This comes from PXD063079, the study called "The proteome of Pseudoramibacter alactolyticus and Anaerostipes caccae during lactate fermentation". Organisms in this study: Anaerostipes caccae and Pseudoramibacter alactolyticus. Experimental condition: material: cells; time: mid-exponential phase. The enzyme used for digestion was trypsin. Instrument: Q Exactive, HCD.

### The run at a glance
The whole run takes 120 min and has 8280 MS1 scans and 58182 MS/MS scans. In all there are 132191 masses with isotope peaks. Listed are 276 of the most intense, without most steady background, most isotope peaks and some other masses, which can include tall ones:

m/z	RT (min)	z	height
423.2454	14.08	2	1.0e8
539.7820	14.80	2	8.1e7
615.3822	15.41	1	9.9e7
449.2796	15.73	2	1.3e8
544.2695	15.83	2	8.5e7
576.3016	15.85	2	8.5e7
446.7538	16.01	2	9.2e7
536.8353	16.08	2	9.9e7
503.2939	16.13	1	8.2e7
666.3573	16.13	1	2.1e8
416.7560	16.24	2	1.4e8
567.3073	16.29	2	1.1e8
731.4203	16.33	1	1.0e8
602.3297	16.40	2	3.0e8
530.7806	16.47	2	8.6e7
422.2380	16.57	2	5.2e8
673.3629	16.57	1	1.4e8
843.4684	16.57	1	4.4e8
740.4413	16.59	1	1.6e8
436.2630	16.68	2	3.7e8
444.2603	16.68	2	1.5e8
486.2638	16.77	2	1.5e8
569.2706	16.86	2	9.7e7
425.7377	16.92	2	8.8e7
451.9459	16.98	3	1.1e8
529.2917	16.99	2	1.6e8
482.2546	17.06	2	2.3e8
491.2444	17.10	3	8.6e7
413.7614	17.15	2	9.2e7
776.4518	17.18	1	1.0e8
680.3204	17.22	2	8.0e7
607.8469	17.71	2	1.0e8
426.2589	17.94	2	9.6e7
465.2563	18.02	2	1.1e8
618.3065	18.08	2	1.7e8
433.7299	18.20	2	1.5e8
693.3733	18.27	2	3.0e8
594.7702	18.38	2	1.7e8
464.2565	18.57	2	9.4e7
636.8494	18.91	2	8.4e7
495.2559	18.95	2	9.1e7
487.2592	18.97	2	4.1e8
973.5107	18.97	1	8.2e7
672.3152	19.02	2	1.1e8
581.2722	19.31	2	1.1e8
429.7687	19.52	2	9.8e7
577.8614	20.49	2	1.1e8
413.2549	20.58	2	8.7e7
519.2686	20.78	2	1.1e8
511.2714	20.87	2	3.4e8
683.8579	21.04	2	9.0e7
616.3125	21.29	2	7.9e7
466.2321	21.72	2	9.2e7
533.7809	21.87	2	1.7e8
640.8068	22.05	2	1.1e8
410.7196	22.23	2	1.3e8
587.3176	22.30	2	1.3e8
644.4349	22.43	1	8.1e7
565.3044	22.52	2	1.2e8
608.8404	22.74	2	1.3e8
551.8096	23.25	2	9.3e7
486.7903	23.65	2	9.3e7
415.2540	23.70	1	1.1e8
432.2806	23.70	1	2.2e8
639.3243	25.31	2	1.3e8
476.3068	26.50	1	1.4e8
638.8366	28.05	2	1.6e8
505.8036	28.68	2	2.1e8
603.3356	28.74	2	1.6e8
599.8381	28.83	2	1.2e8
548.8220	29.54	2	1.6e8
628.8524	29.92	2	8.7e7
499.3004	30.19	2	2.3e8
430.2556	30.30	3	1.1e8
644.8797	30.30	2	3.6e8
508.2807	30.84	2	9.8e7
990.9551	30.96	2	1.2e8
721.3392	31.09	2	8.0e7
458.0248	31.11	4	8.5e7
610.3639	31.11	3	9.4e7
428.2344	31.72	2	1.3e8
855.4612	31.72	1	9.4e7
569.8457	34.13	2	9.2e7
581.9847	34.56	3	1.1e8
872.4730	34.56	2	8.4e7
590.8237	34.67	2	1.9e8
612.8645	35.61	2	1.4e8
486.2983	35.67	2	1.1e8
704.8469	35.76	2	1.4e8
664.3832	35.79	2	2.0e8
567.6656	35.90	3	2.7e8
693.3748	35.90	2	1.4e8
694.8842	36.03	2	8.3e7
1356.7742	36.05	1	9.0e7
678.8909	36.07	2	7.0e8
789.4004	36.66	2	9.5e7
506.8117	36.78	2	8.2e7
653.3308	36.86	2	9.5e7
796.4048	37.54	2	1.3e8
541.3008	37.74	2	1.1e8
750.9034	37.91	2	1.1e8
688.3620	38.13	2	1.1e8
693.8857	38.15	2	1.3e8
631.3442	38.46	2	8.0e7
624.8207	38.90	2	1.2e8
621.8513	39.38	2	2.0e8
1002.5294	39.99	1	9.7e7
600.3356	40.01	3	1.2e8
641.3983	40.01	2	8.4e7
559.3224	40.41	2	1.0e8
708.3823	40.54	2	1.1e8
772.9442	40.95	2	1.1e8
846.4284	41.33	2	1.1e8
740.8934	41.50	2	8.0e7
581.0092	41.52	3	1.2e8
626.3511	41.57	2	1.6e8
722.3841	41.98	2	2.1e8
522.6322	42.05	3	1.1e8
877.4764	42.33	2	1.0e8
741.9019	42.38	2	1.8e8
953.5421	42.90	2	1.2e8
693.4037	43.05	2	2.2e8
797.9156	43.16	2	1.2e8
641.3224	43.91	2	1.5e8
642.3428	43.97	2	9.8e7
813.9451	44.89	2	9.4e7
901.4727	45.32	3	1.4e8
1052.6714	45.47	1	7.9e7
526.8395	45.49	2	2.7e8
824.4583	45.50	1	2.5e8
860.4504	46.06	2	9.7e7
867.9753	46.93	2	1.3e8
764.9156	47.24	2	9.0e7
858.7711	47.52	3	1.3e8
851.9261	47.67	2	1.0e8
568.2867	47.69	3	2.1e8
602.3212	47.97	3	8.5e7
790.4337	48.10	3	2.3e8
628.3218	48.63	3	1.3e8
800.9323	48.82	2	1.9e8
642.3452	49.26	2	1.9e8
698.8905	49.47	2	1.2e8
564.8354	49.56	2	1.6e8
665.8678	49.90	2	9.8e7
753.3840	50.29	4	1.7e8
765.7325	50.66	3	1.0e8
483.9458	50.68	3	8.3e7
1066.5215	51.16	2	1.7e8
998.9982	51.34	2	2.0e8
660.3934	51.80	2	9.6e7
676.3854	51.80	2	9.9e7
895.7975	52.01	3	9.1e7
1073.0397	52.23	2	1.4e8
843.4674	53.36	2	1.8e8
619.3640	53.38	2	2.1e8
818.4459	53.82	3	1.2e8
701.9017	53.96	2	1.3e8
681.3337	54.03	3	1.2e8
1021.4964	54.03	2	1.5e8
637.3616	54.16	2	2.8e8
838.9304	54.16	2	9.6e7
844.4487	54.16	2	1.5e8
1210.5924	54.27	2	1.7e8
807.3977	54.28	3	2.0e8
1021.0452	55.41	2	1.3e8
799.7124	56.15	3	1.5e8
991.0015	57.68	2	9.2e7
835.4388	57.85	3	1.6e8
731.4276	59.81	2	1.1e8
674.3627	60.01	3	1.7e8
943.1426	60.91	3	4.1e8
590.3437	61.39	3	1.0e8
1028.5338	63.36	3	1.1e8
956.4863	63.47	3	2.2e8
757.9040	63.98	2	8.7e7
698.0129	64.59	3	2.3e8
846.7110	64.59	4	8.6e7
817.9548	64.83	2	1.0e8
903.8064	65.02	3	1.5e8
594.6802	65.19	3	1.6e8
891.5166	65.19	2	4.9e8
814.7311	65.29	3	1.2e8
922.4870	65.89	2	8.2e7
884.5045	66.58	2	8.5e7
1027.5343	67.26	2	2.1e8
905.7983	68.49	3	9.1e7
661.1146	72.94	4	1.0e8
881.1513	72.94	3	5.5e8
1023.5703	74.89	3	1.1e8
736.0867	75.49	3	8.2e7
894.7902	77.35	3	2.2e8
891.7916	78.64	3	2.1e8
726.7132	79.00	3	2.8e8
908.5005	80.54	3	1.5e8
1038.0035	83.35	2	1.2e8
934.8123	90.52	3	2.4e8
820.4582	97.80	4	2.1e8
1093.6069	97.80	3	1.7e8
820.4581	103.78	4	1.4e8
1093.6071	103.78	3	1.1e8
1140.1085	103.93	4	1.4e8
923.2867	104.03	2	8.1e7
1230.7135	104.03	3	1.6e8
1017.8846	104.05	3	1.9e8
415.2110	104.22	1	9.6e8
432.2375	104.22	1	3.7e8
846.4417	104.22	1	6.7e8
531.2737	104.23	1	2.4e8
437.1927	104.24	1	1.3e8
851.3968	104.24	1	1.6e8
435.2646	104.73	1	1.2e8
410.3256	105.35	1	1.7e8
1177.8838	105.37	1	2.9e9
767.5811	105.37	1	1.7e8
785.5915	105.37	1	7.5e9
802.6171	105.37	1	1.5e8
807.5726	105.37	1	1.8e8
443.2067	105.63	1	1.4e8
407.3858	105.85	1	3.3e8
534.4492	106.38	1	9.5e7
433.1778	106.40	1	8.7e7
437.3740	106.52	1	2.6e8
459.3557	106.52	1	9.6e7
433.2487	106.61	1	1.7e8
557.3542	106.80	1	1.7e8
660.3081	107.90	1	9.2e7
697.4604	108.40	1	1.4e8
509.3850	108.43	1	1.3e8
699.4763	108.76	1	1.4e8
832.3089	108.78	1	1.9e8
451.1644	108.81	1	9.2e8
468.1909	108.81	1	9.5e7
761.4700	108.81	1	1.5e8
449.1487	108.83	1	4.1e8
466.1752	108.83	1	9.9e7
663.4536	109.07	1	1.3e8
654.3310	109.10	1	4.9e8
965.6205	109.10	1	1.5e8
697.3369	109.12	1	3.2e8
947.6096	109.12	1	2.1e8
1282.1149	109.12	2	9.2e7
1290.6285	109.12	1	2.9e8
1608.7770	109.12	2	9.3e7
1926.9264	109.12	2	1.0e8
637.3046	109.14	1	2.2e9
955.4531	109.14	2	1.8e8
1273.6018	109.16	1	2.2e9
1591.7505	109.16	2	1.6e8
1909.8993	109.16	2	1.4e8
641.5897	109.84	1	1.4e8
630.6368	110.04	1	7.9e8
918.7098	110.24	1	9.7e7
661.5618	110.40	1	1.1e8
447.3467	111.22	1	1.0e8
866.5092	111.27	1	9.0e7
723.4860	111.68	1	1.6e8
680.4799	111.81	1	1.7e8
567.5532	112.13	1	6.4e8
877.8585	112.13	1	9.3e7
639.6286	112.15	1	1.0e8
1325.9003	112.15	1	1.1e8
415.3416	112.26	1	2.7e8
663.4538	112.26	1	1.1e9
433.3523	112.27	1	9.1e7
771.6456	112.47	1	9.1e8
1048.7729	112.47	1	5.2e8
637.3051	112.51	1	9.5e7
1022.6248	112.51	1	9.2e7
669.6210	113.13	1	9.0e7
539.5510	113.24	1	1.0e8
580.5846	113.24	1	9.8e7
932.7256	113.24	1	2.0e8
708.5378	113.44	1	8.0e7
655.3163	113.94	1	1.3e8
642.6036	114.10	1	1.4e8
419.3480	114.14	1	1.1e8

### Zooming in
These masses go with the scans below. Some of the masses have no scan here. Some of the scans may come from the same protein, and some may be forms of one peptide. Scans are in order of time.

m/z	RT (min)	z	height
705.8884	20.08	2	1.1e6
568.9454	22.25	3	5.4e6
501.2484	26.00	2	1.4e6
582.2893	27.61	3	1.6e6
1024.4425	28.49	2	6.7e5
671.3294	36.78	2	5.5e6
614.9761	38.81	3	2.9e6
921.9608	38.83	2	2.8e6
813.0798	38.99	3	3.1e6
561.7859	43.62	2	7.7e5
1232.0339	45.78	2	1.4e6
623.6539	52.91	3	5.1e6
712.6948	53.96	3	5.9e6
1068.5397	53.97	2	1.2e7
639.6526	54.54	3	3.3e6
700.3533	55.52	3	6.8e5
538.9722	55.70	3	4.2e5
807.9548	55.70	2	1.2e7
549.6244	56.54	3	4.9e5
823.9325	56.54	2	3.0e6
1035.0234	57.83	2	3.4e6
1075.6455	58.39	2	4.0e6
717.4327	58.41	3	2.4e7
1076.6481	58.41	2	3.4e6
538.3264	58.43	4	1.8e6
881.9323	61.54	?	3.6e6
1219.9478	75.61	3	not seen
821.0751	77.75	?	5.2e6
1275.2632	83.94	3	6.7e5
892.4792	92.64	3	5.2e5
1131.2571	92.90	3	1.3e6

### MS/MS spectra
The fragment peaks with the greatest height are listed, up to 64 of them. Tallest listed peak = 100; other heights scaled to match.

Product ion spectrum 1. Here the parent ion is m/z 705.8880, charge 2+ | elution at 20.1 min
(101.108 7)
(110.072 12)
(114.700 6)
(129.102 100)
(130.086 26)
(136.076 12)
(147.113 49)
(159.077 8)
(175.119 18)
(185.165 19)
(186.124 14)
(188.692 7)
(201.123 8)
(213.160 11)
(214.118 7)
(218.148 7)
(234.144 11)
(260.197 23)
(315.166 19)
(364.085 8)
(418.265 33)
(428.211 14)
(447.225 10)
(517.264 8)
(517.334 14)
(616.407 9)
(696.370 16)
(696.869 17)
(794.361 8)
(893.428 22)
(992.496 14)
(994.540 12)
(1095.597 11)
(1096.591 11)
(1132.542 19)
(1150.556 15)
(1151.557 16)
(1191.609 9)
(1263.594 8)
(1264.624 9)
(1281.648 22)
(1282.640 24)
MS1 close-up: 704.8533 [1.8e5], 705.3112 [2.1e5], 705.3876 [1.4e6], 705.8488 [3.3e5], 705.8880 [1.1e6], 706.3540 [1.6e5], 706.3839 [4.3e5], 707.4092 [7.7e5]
Marked peaks: 147.113 y1 +K, 260.197 y2 +I, 418.265 y4 +GT, 517.334 y5 +V, 616.407 y6 +V, 994.540 y9 +TNY, 1095.597 y10 +T, 1281.648 y12 +GE, 186.124 b2 +KG, 315.166 b3 +E, 517.264 b5 +TT, 794.361 b7 +NY, 893.428 b8 +V, 447.225 b8²⁺, 992.496 b9 +V, 1150.556 b11 +GT, 129.102 y1-H2O, 130.086 y1-NH3, 1264.624 y12-NH3, 1132.542 b11-H2O, 101.108 a1, 696.370 precursor-H2O²⁺, 696.869 precursor-NH3²⁺, 159.077 internal-GT, 136.076 immonium Y, 1096.591 y10 iso1, 1151.557 b11 iso1, 1282.640 y12 iso1
Putative peptide: KGETTNYVVGTIK with an M+1 precursor
Confidence in the match: very high, 99%

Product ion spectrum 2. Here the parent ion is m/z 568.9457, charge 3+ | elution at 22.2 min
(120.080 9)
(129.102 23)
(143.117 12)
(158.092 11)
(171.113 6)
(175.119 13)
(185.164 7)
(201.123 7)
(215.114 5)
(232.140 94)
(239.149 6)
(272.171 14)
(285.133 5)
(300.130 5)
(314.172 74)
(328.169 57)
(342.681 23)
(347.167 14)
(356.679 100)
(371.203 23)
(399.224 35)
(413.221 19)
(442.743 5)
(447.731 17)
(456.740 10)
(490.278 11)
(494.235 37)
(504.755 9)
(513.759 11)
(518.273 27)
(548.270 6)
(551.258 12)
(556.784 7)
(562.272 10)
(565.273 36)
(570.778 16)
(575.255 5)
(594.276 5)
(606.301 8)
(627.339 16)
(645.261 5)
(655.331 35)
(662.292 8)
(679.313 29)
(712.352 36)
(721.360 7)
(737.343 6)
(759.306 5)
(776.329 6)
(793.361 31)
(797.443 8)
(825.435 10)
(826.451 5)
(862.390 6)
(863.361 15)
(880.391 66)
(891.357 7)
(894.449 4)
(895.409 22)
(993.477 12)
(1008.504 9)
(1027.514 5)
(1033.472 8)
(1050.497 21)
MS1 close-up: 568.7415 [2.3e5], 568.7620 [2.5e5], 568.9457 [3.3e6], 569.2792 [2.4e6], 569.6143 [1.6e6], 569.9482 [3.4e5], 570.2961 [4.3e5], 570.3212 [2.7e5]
Marked peaks: 175.119 y1 +R, 232.140 y2 +G, 347.167 y3 +D, 494.235 y4 +F, 565.273 y5 +A, 679.313 y6 +N, 793.361 y7 +N, 880.391 y8 +S, 993.477 y9 +L, 1050.497 y10 +G, 594.276 y11²⁺ +H, 371.203 b3 +VRD, 518.273 b4 +F, 655.331 b5 +H, 328.169 b5²⁺, 712.352 b6 +G, 356.679 b6²⁺, 825.435 b7 +L, 413.221 b7²⁺, 456.740 b8²⁺ +S, 513.759 b9²⁺ +N, 570.778 b10²⁺ +N, 606.301 b11²⁺ +A, 737.343 b13²⁺ +FD, 158.092 y1-NH3, 215.114 y2-NH3, 662.292 y6-NH3, 776.329 y7-NH3, 863.361 y8-NH3, 1033.472 y10-NH3, 239.149 b2-NH3, 120.080 b2-NH3²⁺, 894.449 b8-H2O, 447.731 b8-H2O²⁺, 1008.504 b9-H2O, 504.755 b9-H2O²⁺, 562.272 b10-NH3²⁺, 490.278 a4, 627.339 a5, 797.443 a7, 143.117 internal-GL-CO, 171.113 internal-GL, 201.123 internal-LS, 285.133 internal-FH, 300.130 internal-NNA
Putative peptide: VRDFHGLSNNAFDGR
Confidence in the match: very high, 99%

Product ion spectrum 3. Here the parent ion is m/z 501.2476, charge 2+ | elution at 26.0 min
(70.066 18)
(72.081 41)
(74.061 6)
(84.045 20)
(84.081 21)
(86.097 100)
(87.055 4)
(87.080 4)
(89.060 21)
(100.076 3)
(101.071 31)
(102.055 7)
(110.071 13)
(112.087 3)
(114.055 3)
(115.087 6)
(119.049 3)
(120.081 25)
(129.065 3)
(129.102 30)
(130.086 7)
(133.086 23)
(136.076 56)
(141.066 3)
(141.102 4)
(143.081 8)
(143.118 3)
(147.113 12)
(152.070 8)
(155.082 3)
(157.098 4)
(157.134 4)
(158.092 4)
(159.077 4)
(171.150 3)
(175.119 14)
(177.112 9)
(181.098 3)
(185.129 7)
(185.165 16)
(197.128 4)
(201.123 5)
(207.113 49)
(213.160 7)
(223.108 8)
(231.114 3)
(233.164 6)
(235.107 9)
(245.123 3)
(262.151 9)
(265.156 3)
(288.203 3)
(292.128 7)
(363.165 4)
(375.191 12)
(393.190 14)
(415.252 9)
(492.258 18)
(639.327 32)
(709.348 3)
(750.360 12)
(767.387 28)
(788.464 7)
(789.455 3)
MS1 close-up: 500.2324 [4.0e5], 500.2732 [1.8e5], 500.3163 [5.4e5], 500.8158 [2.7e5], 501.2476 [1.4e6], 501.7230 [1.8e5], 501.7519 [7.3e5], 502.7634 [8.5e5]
Marked peaks: 175.119 y1 +R, 262.151 y2 +S, 393.190 y3 +M, 492.258 y4 +V, 639.327 y5 +F, 767.387 y6 +Q, 235.107 b2 +AY, 363.165 b3 +Q, 158.092 y1-NH3, 245.123 y2-NH3, 750.360 y6-NH3, 375.191 y6-H2O²⁺, 207.113 a2, 231.114 internal-VM, 292.128 internal-YQ, 72.081 immonium V, 84.045 immonium Q-NH3, 101.071 immonium Q, 112.087 immonium R-NH3, 120.081 immonium F, 136.076 immonium Y
Putative peptide: AYQFVMSR
Confidence in the match: very high, 99%

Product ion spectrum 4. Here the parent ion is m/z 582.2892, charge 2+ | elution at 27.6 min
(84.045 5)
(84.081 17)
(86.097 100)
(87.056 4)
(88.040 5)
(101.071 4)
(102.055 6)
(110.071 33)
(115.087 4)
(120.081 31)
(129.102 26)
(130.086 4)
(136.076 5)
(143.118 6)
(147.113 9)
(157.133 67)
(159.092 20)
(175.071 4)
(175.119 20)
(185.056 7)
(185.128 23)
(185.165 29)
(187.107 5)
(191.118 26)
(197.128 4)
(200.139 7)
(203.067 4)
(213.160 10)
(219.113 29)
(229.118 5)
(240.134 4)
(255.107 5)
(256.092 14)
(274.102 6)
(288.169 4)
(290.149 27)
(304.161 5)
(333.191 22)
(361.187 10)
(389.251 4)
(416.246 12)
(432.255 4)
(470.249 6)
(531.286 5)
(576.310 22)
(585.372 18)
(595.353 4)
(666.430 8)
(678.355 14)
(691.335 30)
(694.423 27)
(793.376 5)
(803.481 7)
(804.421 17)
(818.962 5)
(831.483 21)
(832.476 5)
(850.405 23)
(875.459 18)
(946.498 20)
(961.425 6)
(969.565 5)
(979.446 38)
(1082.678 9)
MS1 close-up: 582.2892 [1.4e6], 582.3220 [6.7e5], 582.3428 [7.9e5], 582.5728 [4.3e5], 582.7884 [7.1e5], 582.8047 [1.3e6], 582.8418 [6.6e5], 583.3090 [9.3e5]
Marked peaks: 175.119 y1 +R, 304.161 y2 +E, 531.286 y4 +NI, 678.355 y5 +F, 793.376 y6 +D, 850.405 y7 +G, 979.446 y8 +E, 185.128 b2 +AI, 961.425 y8-H2O, 157.133 a2, 84.045 immonium E-H2O, 86.097 immonium L/I, 87.056 immonium N, 88.040 immonium D, 102.055 immonium E, 120.081 immonium F
Putative peptide: AIEGDFNIER
Confidence in the match: very high, 98%
Probably mixed in: AFAAIDGSGLSR (2+, m/z 582.81): 219.113 b2, 290.149 b3, 361.187 b4, 432.255 y4, 576.310 y6, 691.335 y7, 804.421 y8, 875.459 y9, 946.498 y10

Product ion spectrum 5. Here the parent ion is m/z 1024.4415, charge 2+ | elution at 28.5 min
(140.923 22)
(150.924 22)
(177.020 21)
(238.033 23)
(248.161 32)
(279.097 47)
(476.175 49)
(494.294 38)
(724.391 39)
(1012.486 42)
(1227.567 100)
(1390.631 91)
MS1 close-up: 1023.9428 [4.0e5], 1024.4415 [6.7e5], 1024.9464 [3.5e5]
Marked peaks: 248.161 y2 +TK, 494.294 y4 +FV, 724.391 y6 +TE, 1012.486 y8 +C[Carbamidomethyl]Q, 1227.567 y10 +SQ, 1390.631 y11 +Y, 279.097 b2 +YD, 476.175 b4-H2O
Putative peptide: YDNTYYSQC[Carbamidomethyl]QTEFVTK with an M+1 precursor
Confidence in the match: high, 90%

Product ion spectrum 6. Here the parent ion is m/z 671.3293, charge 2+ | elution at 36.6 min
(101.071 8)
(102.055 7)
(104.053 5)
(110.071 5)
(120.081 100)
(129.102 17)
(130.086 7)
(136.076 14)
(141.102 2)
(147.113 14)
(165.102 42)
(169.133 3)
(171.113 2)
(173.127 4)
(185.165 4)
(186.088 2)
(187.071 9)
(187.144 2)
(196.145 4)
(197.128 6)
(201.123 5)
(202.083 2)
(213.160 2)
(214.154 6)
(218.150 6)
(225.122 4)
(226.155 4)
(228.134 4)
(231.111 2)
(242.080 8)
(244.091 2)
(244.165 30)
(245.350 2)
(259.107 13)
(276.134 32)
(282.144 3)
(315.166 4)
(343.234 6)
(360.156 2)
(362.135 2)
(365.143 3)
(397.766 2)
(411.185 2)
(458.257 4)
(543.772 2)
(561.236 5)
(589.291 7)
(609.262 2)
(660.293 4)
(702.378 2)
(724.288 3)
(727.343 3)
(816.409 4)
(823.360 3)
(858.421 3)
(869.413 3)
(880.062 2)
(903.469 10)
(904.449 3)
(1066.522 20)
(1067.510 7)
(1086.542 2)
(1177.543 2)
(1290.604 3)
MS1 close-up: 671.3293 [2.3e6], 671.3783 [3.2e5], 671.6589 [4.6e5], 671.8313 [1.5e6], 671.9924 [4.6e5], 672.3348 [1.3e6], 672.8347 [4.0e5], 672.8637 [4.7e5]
Marked peaks: 147.113 y1 +K, 244.165 y2 +P, 343.234 y3 +V, 458.257 y4 +D, 702.378 y6 +IM, 903.469 y8 +SN, 1066.522 y9 +Y, 276.134 b2 +FQ, 129.102 y1-H2O, 130.086 y1-NH3, 226.155 y2-H2O, 259.107 b2-NH3, 1177.543 b10-H2O, 169.133 internal-VP-CO, 197.128 internal-VP, 202.083 internal-SN, 228.134 internal-NI, 315.166 internal-SNI, 360.156 internal-IMD, 365.143 internal-YSN, 101.071 immonium Q, 104.053 immonium M, 120.081 immonium F, 136.076 immonium Y
Putative peptide: FQYSNIMDVPK
Confidence in the match: very high, 99%

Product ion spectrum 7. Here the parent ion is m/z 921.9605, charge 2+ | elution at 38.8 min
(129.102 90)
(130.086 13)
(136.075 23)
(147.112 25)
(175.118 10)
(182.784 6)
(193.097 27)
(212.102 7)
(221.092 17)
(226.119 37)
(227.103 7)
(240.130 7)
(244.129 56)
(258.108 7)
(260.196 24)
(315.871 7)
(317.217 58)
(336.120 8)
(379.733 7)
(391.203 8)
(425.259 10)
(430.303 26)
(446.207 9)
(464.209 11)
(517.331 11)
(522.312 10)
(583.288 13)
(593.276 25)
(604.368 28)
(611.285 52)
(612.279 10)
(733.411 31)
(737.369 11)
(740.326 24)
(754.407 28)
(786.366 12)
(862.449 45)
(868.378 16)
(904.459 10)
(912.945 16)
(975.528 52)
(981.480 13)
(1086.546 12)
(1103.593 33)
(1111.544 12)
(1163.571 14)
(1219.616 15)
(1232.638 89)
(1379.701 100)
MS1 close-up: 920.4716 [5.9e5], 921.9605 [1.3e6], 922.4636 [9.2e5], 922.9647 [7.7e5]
Marked peaks: 147.112 y1 +K, 260.196 y2 +L, 317.217 y3 +G, 430.303 y4 +I, 517.331 y5 +S, 604.368 y6 +S, 733.411 y7 +E, 862.449 y8 +E, 975.528 y9 +L, 1103.593 y10 +Q, 1232.638 y11 +E, 1379.701 y12 +F, 754.407 y13²⁺ +K, 221.092 b2 +GY, 336.120 b3 +D, 464.209 b4 +K, 611.285 b5 +F, 740.326 b6 +E, 868.378 b7 +Q, 981.480 b8 +L, 129.102 y1-H2O, 130.086 y1-NH3, 446.207 b4-H2O, 593.276 b5-H2O, 193.097 a2, 583.288 a5, 912.945 precursor-H2O²⁺, 244.129 internal-DK, 258.108 internal-EQ, 136.075 immonium Y
Putative peptide: GYDKFEQLEESSIGLK
Confidence in the match: very high, 99%

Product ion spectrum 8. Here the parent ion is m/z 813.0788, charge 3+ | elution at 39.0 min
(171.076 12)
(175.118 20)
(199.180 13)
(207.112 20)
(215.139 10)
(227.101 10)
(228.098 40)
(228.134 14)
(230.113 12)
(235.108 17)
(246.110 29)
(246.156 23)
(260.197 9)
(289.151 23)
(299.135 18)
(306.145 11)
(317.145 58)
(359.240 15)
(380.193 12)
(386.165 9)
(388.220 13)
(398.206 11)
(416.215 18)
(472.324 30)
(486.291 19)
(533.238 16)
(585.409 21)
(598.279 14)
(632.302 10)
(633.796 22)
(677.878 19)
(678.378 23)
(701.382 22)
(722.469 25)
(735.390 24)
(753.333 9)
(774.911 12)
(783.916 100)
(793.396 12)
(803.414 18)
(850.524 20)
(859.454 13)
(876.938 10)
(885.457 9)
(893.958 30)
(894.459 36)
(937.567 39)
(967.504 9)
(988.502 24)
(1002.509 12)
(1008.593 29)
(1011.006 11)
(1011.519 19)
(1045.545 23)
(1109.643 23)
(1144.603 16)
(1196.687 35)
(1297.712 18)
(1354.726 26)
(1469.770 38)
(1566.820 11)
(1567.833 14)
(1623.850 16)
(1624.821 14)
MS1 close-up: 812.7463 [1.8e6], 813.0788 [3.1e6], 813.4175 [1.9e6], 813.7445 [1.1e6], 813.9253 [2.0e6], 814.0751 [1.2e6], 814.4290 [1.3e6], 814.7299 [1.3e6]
Marked peaks: 175.118 y1 +R, 246.156 y2 +A, 359.240 y3 +I, 472.324 y4 +L, 585.409 y5 +L, 722.469 y6 +H, 850.524 y7 +Q, 937.567 y8 +S, 1008.593 y9 +A, 1109.643 y10 +T, 1196.687 y11 +S, 1297.712 y12 +T, 1354.726 y13 +G, 677.878 y13²⁺, 1469.770 y14 +N[Deamidated], 735.390 y14²⁺, 1566.820 y15 +P, 783.916 y15²⁺, 1623.850 y16 +G, 893.958 y17²⁺ +Y, 967.504 y18²⁺ +F, 1011.006 y19²⁺ +S, 246.110 b3 +STG, 317.145 b4 +A, 416.215 b5 +V, 774.911 y15-H2O²⁺, 803.414 y16-H2O²⁺, 885.457 y17-NH3²⁺, 1002.509 y19-NH3²⁺, 171.076 b2-H2O, 228.098 b3-H2O, 299.135 b4-H2O, 398.206 b5-H2O, 632.302 b7-H2O, 289.151 a4, 388.220 a5, 207.112 internal-SF-CO, 228.134 internal-GAV, 230.113 internal-TGA, 235.108 internal-SF, 678.378 y13²⁺ iso1, 894.459 y17²⁺ iso1, 1567.833 y15 iso1
Putative peptide: STGAVSFYGPN[Deamidated]GTSTASQHLLIAR with an M+1 precursor
Confidence in the match: high, 90%

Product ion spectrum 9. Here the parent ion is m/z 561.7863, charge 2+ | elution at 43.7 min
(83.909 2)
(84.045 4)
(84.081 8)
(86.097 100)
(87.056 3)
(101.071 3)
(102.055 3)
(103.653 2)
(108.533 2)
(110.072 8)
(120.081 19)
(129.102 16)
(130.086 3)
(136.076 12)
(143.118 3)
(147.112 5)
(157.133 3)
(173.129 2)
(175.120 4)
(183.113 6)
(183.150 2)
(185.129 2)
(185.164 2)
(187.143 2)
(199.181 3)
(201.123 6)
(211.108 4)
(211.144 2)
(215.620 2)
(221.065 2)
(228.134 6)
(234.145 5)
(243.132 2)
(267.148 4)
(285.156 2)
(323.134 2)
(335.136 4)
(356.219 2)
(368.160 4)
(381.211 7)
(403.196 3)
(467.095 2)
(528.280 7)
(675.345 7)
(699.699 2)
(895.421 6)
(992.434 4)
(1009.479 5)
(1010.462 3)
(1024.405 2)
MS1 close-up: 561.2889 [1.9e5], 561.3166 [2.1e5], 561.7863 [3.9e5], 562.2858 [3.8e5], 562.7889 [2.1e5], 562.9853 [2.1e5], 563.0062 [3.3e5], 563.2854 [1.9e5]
Marked peaks: 147.112 y1 +K, 234.145 y2 +S, 381.211 y3 +F, 528.280 y4 +F, 675.345 y5 +F, 895.421 y7 +GY, 1009.479 y8 +N, 228.134 b2 +IN, 285.156 b3 +G, 129.102 y1-H2O, 130.086 y1-NH3, 992.434 y8-NH3, 211.108 b2-NH3, 267.148 b3-H2O, 335.136 internal-NGY, 368.160 internal-GYF, 84.081 immonium K-NH3, 86.097 immonium L/I, 87.056 immonium N, 120.081 immonium F, 136.076 immonium Y
Putative peptide: INGYFFFSK
Confidence in the match: very high, 99%

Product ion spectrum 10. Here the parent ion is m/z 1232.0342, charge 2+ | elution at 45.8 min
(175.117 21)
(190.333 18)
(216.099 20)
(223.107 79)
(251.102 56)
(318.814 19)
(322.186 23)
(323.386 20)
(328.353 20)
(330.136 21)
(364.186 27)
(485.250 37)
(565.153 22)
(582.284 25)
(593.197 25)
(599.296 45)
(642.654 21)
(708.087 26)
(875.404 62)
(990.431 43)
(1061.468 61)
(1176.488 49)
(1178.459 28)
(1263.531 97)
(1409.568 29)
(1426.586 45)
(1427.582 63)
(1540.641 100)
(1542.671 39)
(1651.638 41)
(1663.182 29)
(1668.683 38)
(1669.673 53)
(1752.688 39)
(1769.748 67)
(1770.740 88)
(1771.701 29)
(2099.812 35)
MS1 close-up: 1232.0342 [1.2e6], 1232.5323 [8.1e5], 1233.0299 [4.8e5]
Marked peaks: 175.117 y1 +R, 322.186 y2 +F, 485.250 y3 +Y, 599.296 y4 +N, 875.404 y6 +FE, 990.431 y7 +D, 1061.468 y8 +A, 1176.488 y9 +D, 1263.531 y10 +S, 1426.586 y11 +Y, 1540.641 y12 +N, 1668.683 y13 +Q, 1769.748 y14 +T, 251.102 b2 +SY, 364.186 b3 +I, 1409.568 y11-NH3, 1651.638 y13-NH3, 1752.688 y14-NH3, 223.107 a2, 216.099 internal-SQ, 1427.582 y11 iso1, 1669.673 y13 iso1, 1770.740 y14 iso1
Putative peptide: SYINSQTQNYSDADFENYFR with an M+1 precursor
Confidence in the match: very high, 98%

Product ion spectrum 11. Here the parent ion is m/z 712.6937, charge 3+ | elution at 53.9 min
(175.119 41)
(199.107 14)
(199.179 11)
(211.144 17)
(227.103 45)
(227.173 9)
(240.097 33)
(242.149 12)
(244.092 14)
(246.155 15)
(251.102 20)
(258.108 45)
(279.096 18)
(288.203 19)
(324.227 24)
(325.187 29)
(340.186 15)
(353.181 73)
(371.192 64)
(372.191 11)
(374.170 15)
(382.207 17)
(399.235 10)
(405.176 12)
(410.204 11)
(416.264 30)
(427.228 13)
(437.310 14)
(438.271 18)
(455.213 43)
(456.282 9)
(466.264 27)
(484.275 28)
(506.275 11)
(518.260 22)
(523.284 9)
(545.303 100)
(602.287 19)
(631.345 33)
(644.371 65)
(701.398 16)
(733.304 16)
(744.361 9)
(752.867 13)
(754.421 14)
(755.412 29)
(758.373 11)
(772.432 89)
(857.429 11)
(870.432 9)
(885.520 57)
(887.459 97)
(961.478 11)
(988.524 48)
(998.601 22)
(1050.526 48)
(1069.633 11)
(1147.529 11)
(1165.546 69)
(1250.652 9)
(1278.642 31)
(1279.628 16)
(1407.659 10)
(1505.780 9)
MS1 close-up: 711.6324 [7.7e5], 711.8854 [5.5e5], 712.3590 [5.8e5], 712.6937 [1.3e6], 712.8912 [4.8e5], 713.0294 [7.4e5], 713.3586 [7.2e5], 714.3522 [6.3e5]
Marked peaks: 175.119 y1 +R, 288.203 y2 +I, 416.264 y3 +Q, 545.303 y4 +E, 644.371 y5 +V, 772.432 y6 +Q, 887.459 y7 +D, 1050.526 y8 +Y, 1165.546 y9 +D, 1278.642 y10 +I, 1407.659 y11 +E, 752.867 y12²⁺ +P, 258.108 b2 +EQ, 371.192 b3 +L, 484.275 b4 +I, 631.345 b5 +F, 399.235 y3-NH3, 754.421 y6-H2O, 755.412 y6-NH3, 870.432 y7-NH3, 1147.529 y9-H2O, 744.361 y12-NH3²⁺, 240.097 b2-H2O, 353.181 b3-H2O, 466.264 b4-H2O, 456.282 a4, 199.107 internal-PE-CO, 199.179 internal-LI-CO, 227.103 internal-PE, 227.173 internal-LI, 242.149 internal-QL, 244.092 internal-DQ, 251.102 internal-DY-CO, 279.096 internal-DY, 340.186 internal-PEI, 374.170 internal-FPE, 455.213 internal-PEID, 733.304 internal-PEIDYD
Putative peptide: EQLIFPEIDYDQVEQIR with an M+1 precursor
Confidence in the match: very high, 99%

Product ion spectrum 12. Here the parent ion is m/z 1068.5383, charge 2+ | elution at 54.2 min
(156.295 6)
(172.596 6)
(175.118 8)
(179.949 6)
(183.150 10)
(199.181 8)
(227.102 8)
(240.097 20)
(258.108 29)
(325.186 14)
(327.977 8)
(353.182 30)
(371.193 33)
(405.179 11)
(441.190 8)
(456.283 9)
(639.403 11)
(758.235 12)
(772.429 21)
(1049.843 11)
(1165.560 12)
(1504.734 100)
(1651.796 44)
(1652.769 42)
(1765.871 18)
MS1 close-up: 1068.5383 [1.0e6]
Marked peaks: 175.118 y1 +R, 772.429 y6, 1165.560 y9 +DYD, 1504.734 y12 +PEI, 1651.796 y13 +F, 258.108 b2 +EQ, 371.193 b3 +L, 240.097 b2-H2O, 353.182 b3-H2O, 227.102 internal-PE
Putative peptide: EQLIFPEIDYDQVEQIR with an M+1 precursor
Confidence in the match: high, 90%

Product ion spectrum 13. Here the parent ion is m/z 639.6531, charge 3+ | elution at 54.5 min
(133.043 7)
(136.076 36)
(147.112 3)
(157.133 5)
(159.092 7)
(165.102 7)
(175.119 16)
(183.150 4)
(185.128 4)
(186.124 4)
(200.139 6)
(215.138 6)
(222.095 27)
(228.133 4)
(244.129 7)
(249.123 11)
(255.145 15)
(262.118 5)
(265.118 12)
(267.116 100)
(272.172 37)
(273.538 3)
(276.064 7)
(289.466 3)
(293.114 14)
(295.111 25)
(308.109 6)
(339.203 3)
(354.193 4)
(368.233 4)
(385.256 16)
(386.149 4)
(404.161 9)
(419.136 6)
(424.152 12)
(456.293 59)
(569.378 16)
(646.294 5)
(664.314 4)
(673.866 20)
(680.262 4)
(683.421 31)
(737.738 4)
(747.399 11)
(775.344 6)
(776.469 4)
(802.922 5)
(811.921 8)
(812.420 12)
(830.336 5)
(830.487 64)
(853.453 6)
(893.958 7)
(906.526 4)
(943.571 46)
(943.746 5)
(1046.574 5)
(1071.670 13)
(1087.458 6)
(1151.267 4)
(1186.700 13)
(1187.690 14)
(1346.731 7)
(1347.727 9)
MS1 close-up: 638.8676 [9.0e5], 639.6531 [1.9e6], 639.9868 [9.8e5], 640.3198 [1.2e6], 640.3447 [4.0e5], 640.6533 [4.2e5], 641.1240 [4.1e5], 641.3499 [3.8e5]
Marked peaks: 175.119 y1 +R, 272.172 y2 +P, 385.256 y3 +L, 456.293 y4 +A, 569.378 y5 +I, 683.421 y6 +N, 830.487 y7 +F, 943.571 y8 +L, 1071.670 y9 +K, 1186.700 y10 +D, 1346.731 y11 +C[Carbamidomethyl], 673.866 y11²⁺, 747.399 y12²⁺ +F, 811.921 y13²⁺ +E, 295.111 b2 +MY, 424.152 b3 +E, 1087.458 b8, 255.145 y2-NH3, 368.233 y3-NH3, 802.922 y13-H2O²⁺, 267.116 a2, 157.133 internal-IA-CO, 185.128 internal-IA, 200.139 internal-NI-CO, 228.133 internal-NI, 244.129 internal-DK, 262.118 internal-FN, 265.118 internal-YE-CO, 276.064 internal-C[Carbamidomethyl]D, 293.114 internal-YE, 308.109 internal-FC[Carbamidomethyl], 404.161 internal-C[Carbamidomethyl]DK, 133.043 immonium C(cam), 136.076 immonium Y, 812.420 y13²⁺ iso1, 1347.727 y11 iso1
Putative peptide: MYEFC[Carbamidomethyl]DKLFNIALPR
Confidence in the match: very high, 99%

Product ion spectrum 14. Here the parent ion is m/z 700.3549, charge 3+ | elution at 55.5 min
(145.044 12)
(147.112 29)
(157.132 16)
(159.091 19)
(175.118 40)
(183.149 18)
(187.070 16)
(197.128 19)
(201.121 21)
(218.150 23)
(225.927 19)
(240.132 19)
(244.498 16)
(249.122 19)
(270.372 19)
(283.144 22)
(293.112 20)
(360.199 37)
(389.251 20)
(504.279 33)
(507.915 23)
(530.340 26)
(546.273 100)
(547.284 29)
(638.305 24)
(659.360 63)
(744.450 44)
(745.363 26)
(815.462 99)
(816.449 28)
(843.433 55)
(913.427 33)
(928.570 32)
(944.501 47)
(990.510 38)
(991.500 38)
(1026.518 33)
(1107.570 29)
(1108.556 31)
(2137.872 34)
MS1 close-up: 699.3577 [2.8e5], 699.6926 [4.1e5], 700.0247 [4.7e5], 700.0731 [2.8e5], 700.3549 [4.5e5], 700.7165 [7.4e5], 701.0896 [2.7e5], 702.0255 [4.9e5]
Marked peaks: 175.118 y1 +R, 360.199 y3 +GQ, 546.273 y4 +W, 659.360 y5 +L, 815.462 y7 +GV, 944.501 y8 +E, 1107.570 y9 +Y, 843.433 b8, 990.510 b9 +F, 187.070 internal-EG, 293.112 internal-YE, 159.091 immonium W
Putative peptide: TTHFSGLVFYEGVLWGQR with an M+2 precursor
Confidence in the match: high, 90%

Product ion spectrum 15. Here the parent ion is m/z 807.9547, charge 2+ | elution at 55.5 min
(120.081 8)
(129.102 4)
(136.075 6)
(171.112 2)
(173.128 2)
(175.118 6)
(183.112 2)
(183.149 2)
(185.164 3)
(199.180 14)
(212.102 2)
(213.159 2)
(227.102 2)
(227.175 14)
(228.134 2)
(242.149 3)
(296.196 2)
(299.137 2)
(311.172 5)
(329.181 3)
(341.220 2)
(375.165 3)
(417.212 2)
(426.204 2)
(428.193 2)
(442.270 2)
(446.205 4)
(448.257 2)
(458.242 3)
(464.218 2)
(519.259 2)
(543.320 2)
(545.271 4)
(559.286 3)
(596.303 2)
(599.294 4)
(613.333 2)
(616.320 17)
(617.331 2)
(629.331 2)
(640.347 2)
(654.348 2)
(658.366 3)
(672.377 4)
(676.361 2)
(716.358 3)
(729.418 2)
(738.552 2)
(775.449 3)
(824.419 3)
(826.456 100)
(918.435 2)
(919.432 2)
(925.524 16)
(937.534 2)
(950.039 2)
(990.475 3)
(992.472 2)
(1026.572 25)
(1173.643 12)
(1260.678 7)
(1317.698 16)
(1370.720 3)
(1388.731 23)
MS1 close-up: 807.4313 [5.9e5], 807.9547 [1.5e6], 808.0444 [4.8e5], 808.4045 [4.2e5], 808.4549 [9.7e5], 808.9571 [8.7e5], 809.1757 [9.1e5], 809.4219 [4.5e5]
Marked peaks: 175.118 y1 +R, 616.320 y5, 826.456 y7 +PI, 925.524 y8 +V, 1026.572 y9 +T, 1173.643 y10 +F, 1260.678 y11 +S, 1317.698 y12 +G, 1388.731 y13 +A, 227.175 b2 +IL, 442.270 b5 +AGS, 599.294 y5-NH3, 1370.720 y13-H2O, 672.377 b7-H2O, 199.180 a2, 242.149 internal-LAG, 329.181 internal-LAGS, 120.081 immonium F
Putative peptide: ILAGSFTVPIPTGWR
Confidence in the match: very high, 99%

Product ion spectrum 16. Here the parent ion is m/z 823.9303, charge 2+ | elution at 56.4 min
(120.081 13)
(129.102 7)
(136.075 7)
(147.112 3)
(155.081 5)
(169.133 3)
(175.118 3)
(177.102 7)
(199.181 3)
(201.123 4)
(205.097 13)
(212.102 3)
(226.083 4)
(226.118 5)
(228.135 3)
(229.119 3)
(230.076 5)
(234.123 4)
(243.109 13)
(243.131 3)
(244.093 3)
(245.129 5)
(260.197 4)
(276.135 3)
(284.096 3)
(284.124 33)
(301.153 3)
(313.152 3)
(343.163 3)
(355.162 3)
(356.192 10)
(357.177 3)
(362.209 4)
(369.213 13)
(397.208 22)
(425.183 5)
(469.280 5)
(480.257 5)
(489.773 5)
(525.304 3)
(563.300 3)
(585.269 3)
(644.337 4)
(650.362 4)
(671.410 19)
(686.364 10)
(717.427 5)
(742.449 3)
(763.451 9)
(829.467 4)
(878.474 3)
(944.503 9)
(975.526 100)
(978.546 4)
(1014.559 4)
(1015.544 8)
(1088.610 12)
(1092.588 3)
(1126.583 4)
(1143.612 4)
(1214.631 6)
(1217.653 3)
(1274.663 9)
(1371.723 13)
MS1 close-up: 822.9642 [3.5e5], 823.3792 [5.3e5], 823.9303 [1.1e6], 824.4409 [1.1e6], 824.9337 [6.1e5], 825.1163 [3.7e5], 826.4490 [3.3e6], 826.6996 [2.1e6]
Marked peaks: 175.118 y1 +R, 480.257 y4 +SAF, 650.362 y6 +AV, 763.451 y7 +L, 878.474 y8 +D, 975.526 y9 +P, 1088.610 y10 +I, 1217.653 y11 +E, 1274.663 y12 +G, 1371.723 y13 +P, 686.364 y13²⁺, 205.097 b2 +GF, 276.135 b3 +A, 177.102 a2, 155.081 internal-PG, 201.123 internal-DL-CO, 226.118 internal-APG, 229.119 internal-DL, 284.124 internal-PGE, 355.162 internal-APGE, 397.208 internal-PGEI, 120.081 immonium F
Putative peptide: GFAPGEIPDLAVSAFR
Confidence in the match: very high, 99%

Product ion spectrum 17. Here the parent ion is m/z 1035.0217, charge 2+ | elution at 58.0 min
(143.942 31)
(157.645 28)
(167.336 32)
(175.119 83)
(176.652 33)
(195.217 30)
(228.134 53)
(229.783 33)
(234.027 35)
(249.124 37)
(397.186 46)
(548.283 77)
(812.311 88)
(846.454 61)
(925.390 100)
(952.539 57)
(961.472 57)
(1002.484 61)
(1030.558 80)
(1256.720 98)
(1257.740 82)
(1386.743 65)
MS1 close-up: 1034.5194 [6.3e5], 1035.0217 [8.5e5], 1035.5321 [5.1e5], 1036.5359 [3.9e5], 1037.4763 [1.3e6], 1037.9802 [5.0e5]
Marked peaks: 175.119 y1 +R, 548.283 y4 +PFE, 1030.558 y9, 1256.720 y11 +LL, 812.311 b7, 925.390 b8 +L
Putative peptide: TDEEAHELLAQLGLPFER with an M+1 precursor
Confidence in the match: high, 90%

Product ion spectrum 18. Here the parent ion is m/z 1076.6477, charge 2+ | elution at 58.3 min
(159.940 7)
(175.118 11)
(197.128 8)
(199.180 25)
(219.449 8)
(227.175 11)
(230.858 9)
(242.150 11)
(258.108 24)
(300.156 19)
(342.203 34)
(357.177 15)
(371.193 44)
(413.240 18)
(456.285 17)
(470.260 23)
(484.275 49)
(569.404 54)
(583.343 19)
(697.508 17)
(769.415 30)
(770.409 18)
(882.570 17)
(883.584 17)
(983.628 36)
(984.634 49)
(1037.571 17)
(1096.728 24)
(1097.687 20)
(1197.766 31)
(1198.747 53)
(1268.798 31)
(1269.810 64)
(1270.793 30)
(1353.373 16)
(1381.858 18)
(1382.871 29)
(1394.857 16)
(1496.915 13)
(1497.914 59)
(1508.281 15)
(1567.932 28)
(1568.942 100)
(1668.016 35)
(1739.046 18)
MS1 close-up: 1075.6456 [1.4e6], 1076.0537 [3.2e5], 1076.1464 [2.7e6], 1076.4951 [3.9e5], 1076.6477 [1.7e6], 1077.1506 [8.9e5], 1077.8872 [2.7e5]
Marked peaks: 569.404 y5, 697.508 y6 +K, 882.570 y8 +GQ, 983.628 y9 +T, 1096.728 y10 +I, 1197.766 y11 +T, 1268.798 y12 +A, 1381.858 y13 +L, 1496.915 y14 +D, 1567.932 y15 +A, 227.175 b2 +LL, 342.203 b3 +D, 413.240 b4 +A, 484.275 b5 +A, 583.343 b6 +V, 769.415 b8 +AD, 199.180 a2, 456.285 a5, 242.150 internal-AAV, 258.108 internal-DAA, 300.156 internal-LDA, 357.177 internal-DAAV, 371.193 internal-LDAA, 984.634 y9 iso1, 1269.810 y12 iso1, 1382.871 y13 iso1, 1497.914 y14 iso1, 1568.942 y15 iso1
Putative peptide: LLDAAVADLATITGQKPIVLK with an M+2 precursor
Confidence in the match: very high, 99%

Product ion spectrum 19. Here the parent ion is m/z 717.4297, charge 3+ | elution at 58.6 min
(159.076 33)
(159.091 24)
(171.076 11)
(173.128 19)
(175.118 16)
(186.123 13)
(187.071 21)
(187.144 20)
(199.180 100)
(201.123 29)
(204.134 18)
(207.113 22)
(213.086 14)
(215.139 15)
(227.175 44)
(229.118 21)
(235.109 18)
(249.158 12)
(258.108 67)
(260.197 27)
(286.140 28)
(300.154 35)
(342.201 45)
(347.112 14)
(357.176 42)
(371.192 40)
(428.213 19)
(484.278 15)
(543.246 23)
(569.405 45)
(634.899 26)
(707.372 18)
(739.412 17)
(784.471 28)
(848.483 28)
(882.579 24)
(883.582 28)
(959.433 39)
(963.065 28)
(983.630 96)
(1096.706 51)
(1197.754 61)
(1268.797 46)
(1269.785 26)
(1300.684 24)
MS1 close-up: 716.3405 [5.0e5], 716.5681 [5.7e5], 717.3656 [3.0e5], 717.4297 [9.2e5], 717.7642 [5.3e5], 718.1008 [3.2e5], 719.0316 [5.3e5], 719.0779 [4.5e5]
Marked peaks: 260.197 y2 +LK, 569.405 y5 +PIV, 882.579 y8 +GQK, 983.630 y9 +T, 1096.706 y10 +I, 1197.754 y11 +T, 1268.797 y12 +A, 634.899 y12²⁺, 784.471 y15²⁺ +ADL, 227.175 b2 +LL, 342.201 b3 +D, 484.278 b5 +AA, 199.180 a2, 159.076 internal-TG, 187.071 internal-DA, 187.144 internal-TI-CO, 201.123 internal-LD-CO, 215.139 internal-TI, 229.118 internal-LD, 258.108 internal-DAA, 286.140 internal-VAD, 300.154 internal-LDA, 357.176 internal-DAAV, 371.192 internal-LDAA
Putative peptide: LLDAAVADLATITGQKPIVLK
Confidence in the match: very high, 99%

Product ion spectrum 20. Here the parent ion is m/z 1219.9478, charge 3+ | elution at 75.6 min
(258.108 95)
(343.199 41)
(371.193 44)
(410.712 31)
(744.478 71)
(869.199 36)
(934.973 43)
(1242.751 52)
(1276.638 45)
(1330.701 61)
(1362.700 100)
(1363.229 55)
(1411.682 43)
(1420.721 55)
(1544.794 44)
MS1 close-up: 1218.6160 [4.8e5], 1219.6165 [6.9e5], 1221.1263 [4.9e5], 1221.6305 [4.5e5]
Marked peaks: 744.478 y6, 1242.751 y11, 258.108 b3 +ADA, 371.193 b4 +I, 343.199 a4
Putative peptide: ADAIQATFDPC[Carbamidomethyl]AVEM[Oxidation]EGAAVAHAATLNAVPFLIVR with an M+2 precursor
Confidence in the match: low, 45%
Alternatives: ADAIQATFDPC[Carbamidomethyl]AVEMEGAAVAH[Oxidation]AATLNAVPFLIVR with an M+2 precursor - very low, 5%
These differ only in where the modification sits.

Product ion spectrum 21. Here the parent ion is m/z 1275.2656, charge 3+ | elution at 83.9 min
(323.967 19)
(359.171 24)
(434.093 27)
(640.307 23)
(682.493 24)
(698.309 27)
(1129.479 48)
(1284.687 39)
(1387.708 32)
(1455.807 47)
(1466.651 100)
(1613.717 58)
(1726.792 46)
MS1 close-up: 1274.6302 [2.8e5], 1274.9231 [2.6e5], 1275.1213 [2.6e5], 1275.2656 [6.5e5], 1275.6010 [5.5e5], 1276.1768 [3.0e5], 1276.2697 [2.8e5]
Marked peaks: 1466.651 y12, 1613.717 y13 +F, 1726.792 y14 +I, 1129.479 b10, 359.171 internal-PFN
Putative peptide: EVHPSYTGEEPFNYFLSVIFPDNELSIMDYNR with an M+1 precursor
Confidence in the match: low, 55%

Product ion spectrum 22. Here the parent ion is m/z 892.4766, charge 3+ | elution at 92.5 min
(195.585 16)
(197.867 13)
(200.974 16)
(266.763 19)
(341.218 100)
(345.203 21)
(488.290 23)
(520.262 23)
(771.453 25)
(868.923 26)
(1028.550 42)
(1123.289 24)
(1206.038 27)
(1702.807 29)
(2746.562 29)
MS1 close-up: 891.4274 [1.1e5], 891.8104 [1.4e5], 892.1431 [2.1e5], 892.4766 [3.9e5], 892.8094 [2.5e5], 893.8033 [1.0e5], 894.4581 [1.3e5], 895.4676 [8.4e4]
Marked peaks: 341.218 y3 +PPK, 771.453 y7, 1028.550 y10 +ADA, 520.262 b5
Putative peptide: VAFAMVPTSIAELMAIADAGLLM[Oxidation]PPK with an M+2 precursor
Confidence in the match: low, 60%

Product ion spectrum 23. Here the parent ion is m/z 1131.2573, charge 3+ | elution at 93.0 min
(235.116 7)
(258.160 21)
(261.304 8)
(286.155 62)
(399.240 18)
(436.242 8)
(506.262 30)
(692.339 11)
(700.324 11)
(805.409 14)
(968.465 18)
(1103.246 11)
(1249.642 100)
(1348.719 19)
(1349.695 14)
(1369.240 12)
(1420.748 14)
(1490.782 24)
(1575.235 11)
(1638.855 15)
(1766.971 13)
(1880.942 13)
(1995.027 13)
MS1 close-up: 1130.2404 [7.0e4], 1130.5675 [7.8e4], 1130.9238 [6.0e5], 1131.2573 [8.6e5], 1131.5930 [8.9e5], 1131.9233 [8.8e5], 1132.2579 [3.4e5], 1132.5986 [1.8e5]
Marked peaks: 506.262 y4, 805.409 y7 +IAD, 968.465 y8 +Y, 1249.642 y11 +PAL, 1348.719 y12 +V, 1490.782 y14 +AA, 1880.942 y17 +DQF, 286.155 b2 +VW, 399.240 b3 +I, 258.160 a2
Putative peptide: VWIIDDAATIDALIDQFAAVPALYIADGHHR with an M+1 precursor
Confidence in the match: high, 90%

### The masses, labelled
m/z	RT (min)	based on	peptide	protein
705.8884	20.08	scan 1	KGETTNYVVGTIK with an M+1 precursor	Uncharacterized protein (E6MK77)
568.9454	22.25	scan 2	VRDFHGLSNNAFDGR	rplE
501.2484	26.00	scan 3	AYQFVMSR	Uncharacterized protein (E6MK77)
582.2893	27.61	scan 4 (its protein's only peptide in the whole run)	AIEGDFNIER	DUF1015 domain-containing protein (E6MGE3) (rests on one peptide)
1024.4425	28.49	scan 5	YDNTYYSQC[Carbamidomethyl]QTEFVTK with an M+1 precursor	Uncharacterized protein (E6MK77)
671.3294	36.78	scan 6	FQYSNIMDVPK	rplE
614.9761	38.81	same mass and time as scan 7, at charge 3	GYDKFEQLEESSIGLK	Uncharacterized protein (E6MK77)
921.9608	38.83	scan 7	GYDKFEQLEESSIGLK	Uncharacterized protein (E6MK77)
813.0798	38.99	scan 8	STGAVSFYGPN[Deamidated]GTSTASQHLLIAR with an M+1 precursor	Uncharacterized protein (E6MK77)
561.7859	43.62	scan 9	INGYFFFSK	Uncharacterized protein (E6MK77)
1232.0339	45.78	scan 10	SYINSQTQNYSDADFENYFR with an M+1 precursor	Uncharacterized protein (E6MK77)
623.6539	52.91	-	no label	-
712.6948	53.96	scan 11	EQLIFPEIDYDQVEQIR with an M+1 precursor	rplE
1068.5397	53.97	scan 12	EQLIFPEIDYDQVEQIR with an M+1 precursor	rplE
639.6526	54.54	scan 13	MYEFC[Carbamidomethyl]DKLFNIALPR	rplE
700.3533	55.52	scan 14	TTHFSGLVFYEGVLWGQR with an M+2 precursor	mtnN
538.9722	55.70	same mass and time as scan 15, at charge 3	ILAGSFTVPIPTGWR	Uncharacterized protein (E6MK77)
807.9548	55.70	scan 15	ILAGSFTVPIPTGWR	Uncharacterized protein (E6MK77)
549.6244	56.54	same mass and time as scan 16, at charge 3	GFAPGEIPDLAVSAFR	mtnN
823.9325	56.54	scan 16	GFAPGEIPDLAVSAFR	mtnN
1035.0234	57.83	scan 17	TDEEAHELLAQLGLPFER with an M+1 precursor	rplE
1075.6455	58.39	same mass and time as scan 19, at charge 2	LLDAAVADLATITGQKPIVLK	rplE
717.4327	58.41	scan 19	LLDAAVADLATITGQKPIVLK	rplE
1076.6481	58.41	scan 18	LLDAAVADLATITGQKPIVLK with an M+2 precursor	rplE
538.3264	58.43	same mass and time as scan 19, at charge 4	LLDAAVADLATITGQKPIVLK	rplE
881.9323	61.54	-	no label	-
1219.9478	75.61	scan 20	ADAIQATFDPC[Carbamidomethyl]AVEM[Oxidation]EGAAVAHAATLNAVPFLIVR with an M+2 precursor (only a guess)	mtnN, if the peptide is right
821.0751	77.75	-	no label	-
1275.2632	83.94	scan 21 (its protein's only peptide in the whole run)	EVHPSYTGEEPFNYFLSVIFPDNELSIMDYNR with an M+1 precursor (uncertain)	DUF1015 domain-containing protein (E6MGE3), if the peptide is right (rests on one peptide)
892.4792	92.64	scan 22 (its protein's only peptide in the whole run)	VAFAMVPTSIAELMAIADAGLLM[Oxidation]PPK with an M+2 precursor (uncertain)	DUF1015 domain-containing protein (E6MGE3), if the peptide is right (rests on one peptide)
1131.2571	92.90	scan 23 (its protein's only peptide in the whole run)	VWIIDDAATIDALIDQFAAVPALYIADGHHR with an M+1 precursor	DUF1015 domain-containing protein (E6MGE3) (rests on one peptide)

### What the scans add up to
- Scans 1, 3, 5, 7, 8, 9, 10 and 15: 8 peptides of Uncharacterized protein (HMP0721_2413, E6MK77). These scans cover residues 41-56, 149-164, 169-181, 230-244, 250-293, 319-326 and 331-339 of its 376 residues.
- Scans 2, 6, 11, 12, 13, 17, 18 and 19: 6 peptides of Large ribosomal subunit protein uL5 (rplE, E6MHL4). These scans cover residues 17-27, 46-66, 93-122, 131-147 and 159-176 of its 176 residues.
- Scans 4 and 23: 2 peptides of DUF1015 domain-containing protein (HMP0721_1076, E6MGE3). These scans cover residues 183-213 and 273-282 of its 413 residues. Scans 21 and 22 may belong here too.
- Scans 14 and 16: 2 peptides of adenosylhomocysteine nucleosidase (mtnN, E6MID3). These scans cover residues 64-81 and 145-160 of its 280 residues. Scan 20 may belong here too.